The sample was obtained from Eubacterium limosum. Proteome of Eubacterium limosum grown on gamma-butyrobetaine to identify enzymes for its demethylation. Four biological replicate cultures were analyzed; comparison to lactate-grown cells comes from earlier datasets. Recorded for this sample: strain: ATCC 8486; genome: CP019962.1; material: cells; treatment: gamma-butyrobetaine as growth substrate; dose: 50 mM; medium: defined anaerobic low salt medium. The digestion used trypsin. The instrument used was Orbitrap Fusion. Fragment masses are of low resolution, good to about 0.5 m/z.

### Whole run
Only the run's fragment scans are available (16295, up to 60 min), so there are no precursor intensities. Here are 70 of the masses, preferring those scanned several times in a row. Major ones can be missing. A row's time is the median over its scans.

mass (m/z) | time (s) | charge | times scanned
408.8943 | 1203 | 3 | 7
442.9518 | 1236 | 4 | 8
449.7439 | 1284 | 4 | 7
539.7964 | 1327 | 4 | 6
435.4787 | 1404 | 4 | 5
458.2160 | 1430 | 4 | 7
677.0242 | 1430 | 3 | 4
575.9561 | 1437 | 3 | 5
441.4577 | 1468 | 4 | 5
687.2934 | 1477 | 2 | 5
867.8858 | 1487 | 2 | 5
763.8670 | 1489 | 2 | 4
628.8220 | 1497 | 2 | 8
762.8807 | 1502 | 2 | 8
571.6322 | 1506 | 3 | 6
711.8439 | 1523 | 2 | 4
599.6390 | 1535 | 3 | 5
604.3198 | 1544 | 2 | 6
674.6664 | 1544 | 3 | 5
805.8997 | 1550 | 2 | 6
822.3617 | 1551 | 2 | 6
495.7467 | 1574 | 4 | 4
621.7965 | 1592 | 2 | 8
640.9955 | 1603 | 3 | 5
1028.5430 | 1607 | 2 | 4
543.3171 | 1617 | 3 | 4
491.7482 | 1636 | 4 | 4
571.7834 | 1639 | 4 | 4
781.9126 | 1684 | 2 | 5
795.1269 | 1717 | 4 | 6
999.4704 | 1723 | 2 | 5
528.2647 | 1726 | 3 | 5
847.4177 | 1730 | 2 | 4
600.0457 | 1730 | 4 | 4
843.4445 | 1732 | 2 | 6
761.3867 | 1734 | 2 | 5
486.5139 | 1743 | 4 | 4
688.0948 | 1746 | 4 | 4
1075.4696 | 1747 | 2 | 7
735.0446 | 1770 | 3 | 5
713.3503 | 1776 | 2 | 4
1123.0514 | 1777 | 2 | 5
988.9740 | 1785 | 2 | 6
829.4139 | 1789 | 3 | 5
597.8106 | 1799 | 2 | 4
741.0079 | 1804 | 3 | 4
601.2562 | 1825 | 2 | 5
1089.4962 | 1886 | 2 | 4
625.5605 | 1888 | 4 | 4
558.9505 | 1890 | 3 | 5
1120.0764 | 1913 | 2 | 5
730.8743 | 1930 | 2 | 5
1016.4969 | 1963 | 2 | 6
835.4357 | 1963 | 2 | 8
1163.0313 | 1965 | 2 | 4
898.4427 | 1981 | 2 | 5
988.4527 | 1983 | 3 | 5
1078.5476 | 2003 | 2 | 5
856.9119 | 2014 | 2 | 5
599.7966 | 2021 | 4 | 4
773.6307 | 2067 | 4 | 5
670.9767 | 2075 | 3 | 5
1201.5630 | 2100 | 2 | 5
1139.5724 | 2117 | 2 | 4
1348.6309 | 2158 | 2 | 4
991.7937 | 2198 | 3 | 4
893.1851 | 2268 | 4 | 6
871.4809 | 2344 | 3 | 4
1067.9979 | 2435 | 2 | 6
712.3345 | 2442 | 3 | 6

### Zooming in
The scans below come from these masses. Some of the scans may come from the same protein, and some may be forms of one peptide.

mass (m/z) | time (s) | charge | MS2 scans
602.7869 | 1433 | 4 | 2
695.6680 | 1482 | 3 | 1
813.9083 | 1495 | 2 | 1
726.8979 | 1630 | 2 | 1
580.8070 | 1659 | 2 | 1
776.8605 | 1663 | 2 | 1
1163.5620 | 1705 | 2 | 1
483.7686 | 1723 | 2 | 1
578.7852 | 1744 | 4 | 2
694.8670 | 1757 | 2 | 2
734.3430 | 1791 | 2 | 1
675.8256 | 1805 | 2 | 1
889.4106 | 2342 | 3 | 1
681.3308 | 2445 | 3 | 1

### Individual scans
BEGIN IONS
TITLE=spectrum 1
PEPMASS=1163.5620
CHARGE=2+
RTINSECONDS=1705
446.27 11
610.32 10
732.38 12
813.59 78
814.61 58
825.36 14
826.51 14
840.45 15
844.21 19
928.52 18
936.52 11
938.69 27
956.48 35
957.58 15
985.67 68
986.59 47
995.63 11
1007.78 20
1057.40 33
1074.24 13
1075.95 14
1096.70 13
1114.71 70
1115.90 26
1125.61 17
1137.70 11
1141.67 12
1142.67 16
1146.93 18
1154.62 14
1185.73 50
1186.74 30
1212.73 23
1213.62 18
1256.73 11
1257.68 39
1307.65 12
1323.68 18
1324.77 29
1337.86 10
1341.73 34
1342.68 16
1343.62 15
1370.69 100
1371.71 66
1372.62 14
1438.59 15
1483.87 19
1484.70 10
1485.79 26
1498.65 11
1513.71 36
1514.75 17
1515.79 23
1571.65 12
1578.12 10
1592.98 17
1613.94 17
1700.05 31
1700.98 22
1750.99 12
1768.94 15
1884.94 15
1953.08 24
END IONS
Peak identities: y4+ = 446.27; b6-NH3+ = 610.32; y8+ = 813.59; b8-NH3+ = 826.51; y9+ = 928.52; b9-H2O+ = 938.69; b9+ = 956.48; b9+ iso1 = 957.58; y10+ = 985.67; y10+ iso1 = 986.59; y20++ = 1007.78; y21++ = 1057.40; y11-H2O+ = 1096.70; y11+ = 1114.71; y11+ iso1 = 1115.90; b11+ = 1141.67; precursor-H2O++ = 1154.62; y12+ = 1185.73; y12+ iso1 = 1186.74; b12+ = 1212.73; b12+ iso1 = 1213.62; y13+ = 1256.73; b13-H2O+ = 1323.68; b13-NH3+ = 1324.77; b13+ = 1341.73; b13+ iso1 = 1342.68; y14+ = 1370.69; y14+ iso1 = 1371.71; y15+ = 1483.87; y15+ iso1 = 1484.70; a15+ = 1485.79; b15+ = 1513.71; b15+ iso1 = 1514.75; y17+ = 1700.05; y17+ iso1 = 1700.98; y19+ = 1884.94
Best candidate: VNVEGQSEINAAEGDGPVNALDK
Probability: 99%

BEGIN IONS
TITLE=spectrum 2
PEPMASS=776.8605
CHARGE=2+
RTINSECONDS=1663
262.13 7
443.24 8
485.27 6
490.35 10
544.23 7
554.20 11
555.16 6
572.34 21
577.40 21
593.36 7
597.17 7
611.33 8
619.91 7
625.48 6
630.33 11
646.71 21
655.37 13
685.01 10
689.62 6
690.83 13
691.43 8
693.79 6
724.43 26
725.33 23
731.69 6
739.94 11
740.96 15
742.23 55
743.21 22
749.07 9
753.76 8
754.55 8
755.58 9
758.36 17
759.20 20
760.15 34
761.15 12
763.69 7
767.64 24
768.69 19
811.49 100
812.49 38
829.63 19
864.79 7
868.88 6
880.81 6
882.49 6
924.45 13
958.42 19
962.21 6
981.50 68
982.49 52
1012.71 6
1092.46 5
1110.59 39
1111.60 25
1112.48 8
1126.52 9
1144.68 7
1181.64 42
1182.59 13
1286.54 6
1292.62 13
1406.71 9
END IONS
Peak identities: y2+ = 262.13; b5+ = 443.24; y4+ = 490.35; a6+ = 544.23; b6-H2O+ = 554.20; b6+ = 572.34; y5+ = 577.40; b7-H2O+ = 611.33; y12++ = 655.37; y13++ = 690.83; y6+ = 724.43; b8+ = 742.23; b8+ iso1 = 743.21; y7+ = 811.49; y7+ iso1 = 812.49; y8+ = 924.45; b10-H2O+ = 958.42; y9+ = 981.50; y9+ iso1 = 982.49; y10-H2O+ = 1092.46; y10+ = 1110.59; y10+ iso1 = 1111.60; b12-H2O+ = 1144.68; y11+ = 1181.64; y11+ iso1 = 1182.59; y12-NH3+ = 1292.62; b14+ = 1406.71
Best candidate: DGAQAEGISFSVEDK
Probability: 99%

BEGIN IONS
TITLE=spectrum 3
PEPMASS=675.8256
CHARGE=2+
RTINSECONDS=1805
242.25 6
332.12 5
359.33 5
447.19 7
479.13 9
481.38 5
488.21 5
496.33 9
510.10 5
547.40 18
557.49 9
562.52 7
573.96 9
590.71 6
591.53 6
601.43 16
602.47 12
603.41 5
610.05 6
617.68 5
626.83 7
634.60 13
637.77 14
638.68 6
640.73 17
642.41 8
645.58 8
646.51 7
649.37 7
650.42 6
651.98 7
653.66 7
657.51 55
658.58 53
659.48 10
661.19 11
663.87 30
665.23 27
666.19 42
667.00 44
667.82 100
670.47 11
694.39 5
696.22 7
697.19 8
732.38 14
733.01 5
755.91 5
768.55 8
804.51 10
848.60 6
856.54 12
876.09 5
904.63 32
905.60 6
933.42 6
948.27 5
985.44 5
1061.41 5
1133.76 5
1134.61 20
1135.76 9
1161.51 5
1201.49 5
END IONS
Peak identities: y2-H2O+ = 242.25; b3+ = 332.12; b4+ = 447.19; y5+ = 547.40; b6+ = 657.51; precursor-H2O++ = 667.00; y6+ = 694.39; b7+ = 804.51; y8+ = 904.63; y8+ iso1 = 905.60; b8+ = 933.42; y10+ = 1134.61; y10+ iso1 = 1135.76
Best candidate: TDDDPLFEASLK
Probability: 99%

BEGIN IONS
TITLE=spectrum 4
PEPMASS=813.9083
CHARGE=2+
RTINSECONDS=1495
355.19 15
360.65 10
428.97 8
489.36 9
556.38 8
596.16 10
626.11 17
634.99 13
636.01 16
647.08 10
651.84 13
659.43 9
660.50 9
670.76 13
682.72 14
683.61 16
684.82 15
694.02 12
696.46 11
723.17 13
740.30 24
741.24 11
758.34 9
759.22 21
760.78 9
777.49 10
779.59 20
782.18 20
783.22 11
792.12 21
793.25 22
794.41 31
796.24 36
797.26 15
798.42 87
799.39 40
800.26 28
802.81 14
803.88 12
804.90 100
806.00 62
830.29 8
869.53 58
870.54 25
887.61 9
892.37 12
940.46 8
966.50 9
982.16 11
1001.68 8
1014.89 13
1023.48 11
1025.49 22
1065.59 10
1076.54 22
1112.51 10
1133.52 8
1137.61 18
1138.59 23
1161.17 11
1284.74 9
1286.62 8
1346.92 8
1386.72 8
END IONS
Peak identities: y4+ = 489.36; a7+ = 659.43; b8-H2O+ = 740.30; b8-H2O+ iso1 = 741.24; b8+ = 758.34; y7+ = 798.42; y7+ iso1 = 799.39; precursor-H2O++ = 804.90; y8+ = 869.53; y8+ iso1 = 870.54; y9+ = 940.46; b11+ = 1025.49; y11+ = 1112.51; b12+ = 1138.59; y13+ = 1284.74
Best candidate: LQTGDDGAAPVLEQGR
Probability: 99%

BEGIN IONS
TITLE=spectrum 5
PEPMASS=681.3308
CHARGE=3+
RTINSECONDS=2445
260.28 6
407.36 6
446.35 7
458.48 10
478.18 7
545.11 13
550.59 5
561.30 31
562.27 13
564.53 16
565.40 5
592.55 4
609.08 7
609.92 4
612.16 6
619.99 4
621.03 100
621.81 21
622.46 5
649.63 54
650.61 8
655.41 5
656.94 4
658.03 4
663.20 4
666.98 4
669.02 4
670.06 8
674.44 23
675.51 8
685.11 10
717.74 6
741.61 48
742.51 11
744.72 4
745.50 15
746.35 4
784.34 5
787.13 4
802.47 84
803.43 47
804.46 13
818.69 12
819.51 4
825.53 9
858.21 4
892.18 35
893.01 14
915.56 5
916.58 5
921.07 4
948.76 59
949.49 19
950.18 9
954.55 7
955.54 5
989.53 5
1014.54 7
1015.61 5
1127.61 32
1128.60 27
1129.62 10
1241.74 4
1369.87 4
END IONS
Peak identities: y2+ = 260.28; y3+ = 407.36; b10++ = 545.11; b12++ = 666.98; b6+ = 674.44; y12++ = 685.11; y13++ = 741.61; b15++ = 818.69; y7+ = 825.53; b16++ = 892.18; b17++ = 948.76; y8+ = 954.55; y8+ iso1 = 955.54; b9+ = 989.53
Best candidate: TTLDENLAMVEDTMAFLK
Probability: 90%

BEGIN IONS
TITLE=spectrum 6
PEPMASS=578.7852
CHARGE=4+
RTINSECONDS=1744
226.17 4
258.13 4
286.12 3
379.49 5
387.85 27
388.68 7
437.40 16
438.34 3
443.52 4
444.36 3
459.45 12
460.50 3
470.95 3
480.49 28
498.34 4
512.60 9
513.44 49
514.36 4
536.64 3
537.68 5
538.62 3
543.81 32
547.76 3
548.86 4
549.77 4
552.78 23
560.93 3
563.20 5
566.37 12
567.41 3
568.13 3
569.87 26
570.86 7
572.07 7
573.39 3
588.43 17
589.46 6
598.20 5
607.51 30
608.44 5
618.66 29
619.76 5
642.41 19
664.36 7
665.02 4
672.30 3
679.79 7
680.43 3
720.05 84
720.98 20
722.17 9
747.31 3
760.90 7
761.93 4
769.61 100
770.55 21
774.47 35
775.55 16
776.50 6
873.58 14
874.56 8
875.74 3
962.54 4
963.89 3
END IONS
Peak identities: y6++ = 387.85; y7++ = 437.40; y4+ = 459.45; y4+ iso1 = 460.50; b12+++ = 480.49; b13+++ = 513.44; y14+++ = 566.37; y5+ = 588.43; y5+ iso1 = 589.46; b10++ = 607.51; b15+++ = 618.66; b16+++ = 642.41; b12++ = 720.05; b6+ = 747.31; b13++ = 769.61; y6+ = 774.47; y6+ iso1 = 775.55; y7+ = 873.58; y7+ iso1 = 874.56; b16++ = 962.54
Best candidate: TDRENMHDITPQVWEAIQK with an M+1 precursor
Probability: 99%

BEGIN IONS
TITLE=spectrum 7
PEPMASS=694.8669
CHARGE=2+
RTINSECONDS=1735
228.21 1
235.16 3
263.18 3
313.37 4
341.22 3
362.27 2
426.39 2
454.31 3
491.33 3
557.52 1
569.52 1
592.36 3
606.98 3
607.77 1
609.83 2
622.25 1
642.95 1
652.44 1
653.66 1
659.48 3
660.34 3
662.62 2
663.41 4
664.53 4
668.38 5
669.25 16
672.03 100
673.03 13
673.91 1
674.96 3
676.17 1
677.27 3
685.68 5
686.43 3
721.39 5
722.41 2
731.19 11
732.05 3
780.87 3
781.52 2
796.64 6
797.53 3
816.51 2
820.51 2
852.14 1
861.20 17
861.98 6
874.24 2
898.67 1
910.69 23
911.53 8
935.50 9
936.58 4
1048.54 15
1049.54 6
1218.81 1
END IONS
Peak identities: b3+ = 228.21; a4+ = 313.37; b4+ = 341.22; a5+ = 426.39; b5+ = 454.31; y4+ = 491.33; y5+ = 592.36; b7+ = 668.38; y6+ = 721.39; y6+ iso1 = 722.41; b8+ = 797.53; y8+ = 935.50; y8+ iso1 = 936.58; y9+ = 1048.54; y9+ iso1 = 1049.54
Best candidate: GLGIIDVETTENK
Probability: 90%

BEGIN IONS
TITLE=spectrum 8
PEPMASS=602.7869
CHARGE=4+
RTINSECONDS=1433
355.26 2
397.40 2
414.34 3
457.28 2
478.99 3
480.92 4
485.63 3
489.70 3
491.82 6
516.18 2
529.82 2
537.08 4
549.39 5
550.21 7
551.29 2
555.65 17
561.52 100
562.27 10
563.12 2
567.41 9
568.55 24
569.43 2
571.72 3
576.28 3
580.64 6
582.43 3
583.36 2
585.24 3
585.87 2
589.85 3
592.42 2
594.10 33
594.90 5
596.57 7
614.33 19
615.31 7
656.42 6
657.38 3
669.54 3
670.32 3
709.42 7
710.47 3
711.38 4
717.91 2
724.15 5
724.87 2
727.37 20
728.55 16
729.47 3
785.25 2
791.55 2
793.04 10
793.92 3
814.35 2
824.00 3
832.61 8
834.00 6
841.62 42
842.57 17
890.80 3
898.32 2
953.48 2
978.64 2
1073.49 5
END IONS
Peak identities: y3+ = 397.40; y15-H2O+++ or y15-NH3+++ = 555.65; y15+++ = 561.52; b5+ = 614.33; b5+ iso1 = 615.31; y6+ = 656.42; y6+ iso1 = 657.38; b6-H2O+ = 709.42; b6-H2O+ iso1 = 710.47; b6+ = 727.37; y14++ = 793.04; y15-H2O++ = 832.61; y15++ = 841.62; b8+ = 953.48
Best candidate: HTYPDLPEYQHAEGNSTAHLK
Probability: 99%

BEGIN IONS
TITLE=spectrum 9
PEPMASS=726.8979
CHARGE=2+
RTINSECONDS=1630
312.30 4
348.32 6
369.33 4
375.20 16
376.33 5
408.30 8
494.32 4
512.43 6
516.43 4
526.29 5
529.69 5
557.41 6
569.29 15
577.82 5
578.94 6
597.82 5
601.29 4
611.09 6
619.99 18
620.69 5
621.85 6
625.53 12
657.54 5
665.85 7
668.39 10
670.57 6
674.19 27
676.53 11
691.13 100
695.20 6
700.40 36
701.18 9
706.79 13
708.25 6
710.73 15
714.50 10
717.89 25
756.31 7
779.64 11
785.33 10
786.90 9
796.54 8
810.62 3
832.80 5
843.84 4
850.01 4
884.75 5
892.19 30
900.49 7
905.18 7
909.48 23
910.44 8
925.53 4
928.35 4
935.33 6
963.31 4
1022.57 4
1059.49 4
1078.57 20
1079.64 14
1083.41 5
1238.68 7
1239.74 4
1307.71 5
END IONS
Peak identities: y3+ = 375.20; y3+ iso1 = 376.33; y4-H2O+ = 494.32; a5+ = 516.43; b5-H2O+ = 526.29; y5+ = 569.29; y11++ = 619.99; y6+ = 668.39; precursor-H2O++ = 717.89; b7+ = 785.33; y7+ = 796.54; y8+ = 909.48; y8+ iso1 = 910.44; y9+ = 1022.57; b10+ = 1078.57; b10+ iso1 = 1079.64; y11+ = 1238.68; y11+ iso1 = 1239.74
Best candidate: LTSELLQVGHPMK
Probability: 99%

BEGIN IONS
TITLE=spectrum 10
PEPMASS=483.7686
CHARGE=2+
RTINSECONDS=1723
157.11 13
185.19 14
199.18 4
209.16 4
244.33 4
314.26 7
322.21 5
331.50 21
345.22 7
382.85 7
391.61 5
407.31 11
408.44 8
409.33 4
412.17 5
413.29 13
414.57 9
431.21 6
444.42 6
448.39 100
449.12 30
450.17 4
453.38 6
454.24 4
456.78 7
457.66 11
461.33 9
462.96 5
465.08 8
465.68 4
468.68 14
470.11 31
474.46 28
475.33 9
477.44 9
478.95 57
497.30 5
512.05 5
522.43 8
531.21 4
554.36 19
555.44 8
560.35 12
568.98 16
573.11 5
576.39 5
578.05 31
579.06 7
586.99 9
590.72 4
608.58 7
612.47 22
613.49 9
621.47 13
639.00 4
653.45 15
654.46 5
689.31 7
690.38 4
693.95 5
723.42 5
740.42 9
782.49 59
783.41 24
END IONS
Peak identities: a2+ = 157.11; b2+ = 185.19; y2+ = 244.33; b3+ = 314.26; y3+ = 407.31; b4+ = 413.29; y7++ = 448.39; y4+ = 554.36; y4+ iso1 = 555.44; b5+ = 560.35; y5+ = 653.45; y5+ iso1 = 654.46; b6+ = 723.42; y6+ = 782.49; y6+ iso1 = 783.41
Best candidate: ALEVFYPK
Probability: 99%

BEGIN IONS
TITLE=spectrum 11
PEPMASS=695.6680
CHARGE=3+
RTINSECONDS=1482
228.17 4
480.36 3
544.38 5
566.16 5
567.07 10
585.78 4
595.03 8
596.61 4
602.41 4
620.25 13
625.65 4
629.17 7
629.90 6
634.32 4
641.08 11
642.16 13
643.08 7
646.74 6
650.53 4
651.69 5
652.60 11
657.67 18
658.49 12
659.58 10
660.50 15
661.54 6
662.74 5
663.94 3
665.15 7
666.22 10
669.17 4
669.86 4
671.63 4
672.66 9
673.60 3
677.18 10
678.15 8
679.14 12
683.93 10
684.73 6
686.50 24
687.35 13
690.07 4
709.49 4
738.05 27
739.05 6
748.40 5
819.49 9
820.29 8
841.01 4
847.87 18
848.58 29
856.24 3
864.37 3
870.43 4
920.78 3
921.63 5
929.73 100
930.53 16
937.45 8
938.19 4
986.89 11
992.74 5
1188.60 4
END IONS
Peak identities: b2+ = 228.17; y5+ = 544.38; y11++ = 595.03; y17+++ = 620.25; y12++ = 652.60; y13++ = 709.49; y14++ = 738.05; y15++ = 819.49; y16++ = 847.87; y8-H2O+ = 870.43; y17++ = 929.73; y18++ = 986.89; y11+ = 1188.60
Best candidate: LNYGYGNN(+0.98)GKDTNEGVQIK
Probability: 65%
Not ruled out: LNYGYGN(+0.98)NGKDTNEGVQIK - 30%

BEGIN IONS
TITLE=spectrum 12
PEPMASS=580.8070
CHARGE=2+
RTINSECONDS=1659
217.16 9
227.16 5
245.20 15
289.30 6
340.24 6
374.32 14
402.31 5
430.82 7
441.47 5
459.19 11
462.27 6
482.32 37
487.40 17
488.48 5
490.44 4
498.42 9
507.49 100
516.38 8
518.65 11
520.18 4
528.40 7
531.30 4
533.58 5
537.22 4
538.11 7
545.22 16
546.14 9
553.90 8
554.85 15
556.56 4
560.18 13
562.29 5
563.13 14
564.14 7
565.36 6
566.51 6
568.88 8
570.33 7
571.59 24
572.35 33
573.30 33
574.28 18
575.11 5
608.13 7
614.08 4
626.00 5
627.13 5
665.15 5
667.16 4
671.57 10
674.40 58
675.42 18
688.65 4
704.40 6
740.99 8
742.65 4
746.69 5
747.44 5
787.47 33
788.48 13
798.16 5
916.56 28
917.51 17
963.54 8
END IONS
Peak identities: a2+ = 217.16; b2-H2O+ = 227.16; b2+ = 245.20; y2+ = 289.30; b3+ = 374.32; y3+ = 402.31; b4+ = 487.40; b4+ iso1 = 488.48; y4-H2O+ or y9-H2O++ = 498.42; y9++ = 507.49; y4+ = 516.38; b5-H2O+ = 570.33; y6+ = 674.40; y6+ iso1 = 675.42; y7+ = 787.47; y7+ iso1 = 788.48; y8+ = 916.56; y8+ iso1 = 917.51
Best candidate: FPELTGNINR
Probability: 99%

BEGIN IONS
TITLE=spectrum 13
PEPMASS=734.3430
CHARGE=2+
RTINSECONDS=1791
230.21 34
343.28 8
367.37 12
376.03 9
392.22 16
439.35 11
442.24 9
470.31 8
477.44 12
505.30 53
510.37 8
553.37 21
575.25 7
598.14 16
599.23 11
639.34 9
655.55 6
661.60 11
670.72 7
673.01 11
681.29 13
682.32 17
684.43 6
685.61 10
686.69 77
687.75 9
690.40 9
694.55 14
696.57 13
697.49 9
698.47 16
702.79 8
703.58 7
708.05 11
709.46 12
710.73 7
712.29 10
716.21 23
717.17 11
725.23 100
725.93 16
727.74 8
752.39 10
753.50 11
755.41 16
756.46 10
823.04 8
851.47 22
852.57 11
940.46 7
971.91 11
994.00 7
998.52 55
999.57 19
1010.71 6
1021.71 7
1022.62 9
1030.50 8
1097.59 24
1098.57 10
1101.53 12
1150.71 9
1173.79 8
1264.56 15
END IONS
Peak identities: a3+ = 230.21; a4+ = 343.28; y3+ = 367.37; b5+ = 470.31; y5+ = 553.37; y6+ = 684.43; precursor-H2O++ = 725.23; y7+ = 755.41; y7+ iso1 = 756.46; y9+ = 998.52; y9+ iso1 = 999.57; b10+ = 1030.50; y10+ = 1097.59; y10+ iso1 = 1098.57; b11+ = 1101.53; b12+ = 1264.56
Best candidate: ADALVNEAMDAYGK
Probability: 99%

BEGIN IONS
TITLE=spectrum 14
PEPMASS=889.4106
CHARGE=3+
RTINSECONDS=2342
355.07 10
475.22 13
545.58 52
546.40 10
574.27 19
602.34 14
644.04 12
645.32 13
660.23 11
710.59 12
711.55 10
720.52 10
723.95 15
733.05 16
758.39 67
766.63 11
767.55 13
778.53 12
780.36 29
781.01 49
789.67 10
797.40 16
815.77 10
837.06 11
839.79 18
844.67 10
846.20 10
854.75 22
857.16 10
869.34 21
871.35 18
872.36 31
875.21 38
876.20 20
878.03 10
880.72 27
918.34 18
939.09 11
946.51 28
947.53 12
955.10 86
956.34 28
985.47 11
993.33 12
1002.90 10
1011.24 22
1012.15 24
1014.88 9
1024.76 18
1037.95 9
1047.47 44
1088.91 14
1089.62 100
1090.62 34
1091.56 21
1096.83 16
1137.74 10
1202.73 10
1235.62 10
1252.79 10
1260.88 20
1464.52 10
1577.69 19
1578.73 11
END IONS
Peak identities: b5+ = 475.22; y9++ = 545.58; b6+ = 574.27; b7+ = 645.32; b15-H2O++ = 723.95; b15++ = 733.05; b8+ = 758.39; b16-H2O++ = 780.36; b16++ = 789.67; y16++ = 875.21; b9+ = 918.34; y17++ = 955.10; b20++ = 1024.76; y19++ = 1047.47; y9+ = 1089.62; y9+ iso1 = 1090.62; y20++ = 1096.83; y10+ = 1202.73; b24++ = 1260.88; b15+ = 1464.52; b16+ = 1577.69; b16+ iso1 = 1578.73
Best candidate: GGAEC(+57.02)VALC(+57.02)DTN(+0.98)GGTLPMEIMEIVK
Probability: 80%
Not ruled out: another sequence or form - 20%

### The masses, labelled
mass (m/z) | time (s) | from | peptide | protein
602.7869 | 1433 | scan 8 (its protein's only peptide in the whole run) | HTYPDLPEYQHAEGNSTAHLK | Secondary thiamine-phosphate synthase enzyme (A0AAC9W4P1) (rests on one peptide)
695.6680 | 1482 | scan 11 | LNYGYGNN(+0.98)GKDTNEGVQIK (site uncertain) | Cobalamin biosynthesis protein CobQ (A0AAC9QX69)
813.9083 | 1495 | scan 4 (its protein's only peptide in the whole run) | LQTGDDGAAPVLEQGR | Electron transfer flavoprotein alpha/beta-subunit N-terminal domain-containing protein (A0AAC9W314) (rests on one peptide)
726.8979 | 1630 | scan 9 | LTSELLQVGHPMK | Fe-S cluster protein (A0AAC9W3T2)
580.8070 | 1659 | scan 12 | FPELTGNINR | Fe-S cluster protein (A0AAC9W3T2)
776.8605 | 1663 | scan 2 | DGAQAEGISFSVEDK | Citramalate synthase (A0AAC9QX62)
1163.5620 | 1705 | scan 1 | VNVEGQSEINAAEGDGPVNALDK | Citramalate synthase (A0AAC9QX62)
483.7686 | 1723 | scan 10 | ALEVFYPK | Citramalate synthase (A0AAC9QX62)
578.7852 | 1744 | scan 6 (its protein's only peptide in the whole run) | TDRENMHDITPQVWEAIQK with an M+1 precursor | Secondary thiamine-phosphate synthase enzyme (A0AAC9W4P1) (rests on one peptide)
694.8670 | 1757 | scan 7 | GLGIIDVETTENK | Cobalamin biosynthesis protein CobQ (A0AAC9QX69)
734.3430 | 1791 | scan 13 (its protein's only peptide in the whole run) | ADALVNEAMDAYGK | ribonuclease H (A0ABT5UW17) (rests on one peptide)
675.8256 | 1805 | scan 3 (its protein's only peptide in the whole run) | TDDDPLFEASLK | trmB (rests on one peptide)
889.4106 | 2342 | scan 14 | GGAEC(+57.02)VALC(+57.02)DTN(+0.98)GGTLPMEIMEIVK (uncertain) | Citramalate synthase (A0AAC9QX62), if the peptide is right
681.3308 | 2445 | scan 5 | TTLDENLAMVEDTMAFLK | Citramalate synthase (A0AAC9QX62)

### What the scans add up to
- Scans 1, 2, 5 and 10: 4 peptides of Citramalate synthase (B2M23_20195, A0AAC9QX62). These scans cover residues 14-28, 118-135, 422-444 and 449-456 of its 531 residues. Scan 14 may belong here too.
- Scans 6 and 8: 2 peptides of Secondary thiamine-phosphate synthase enzyme (B2M23_18230, A0AAC9W4P1). These scans cover residues 9-27 and 66-86 of its 132 residues.
- Scans 7 and 11: 2 peptides of Cobalamin biosynthesis protein CobQ (B2M23_17725, A0AAC9QX69). These scans cover residues 117-129 and 171-189 of its 256 residues.
- Scans 9 and 12: 2 peptides of Fe-S cluster protein (B2M23_11900, A0AAC9W3T2). These scans cover residues 151-160 and 427-439 of its 452 residues.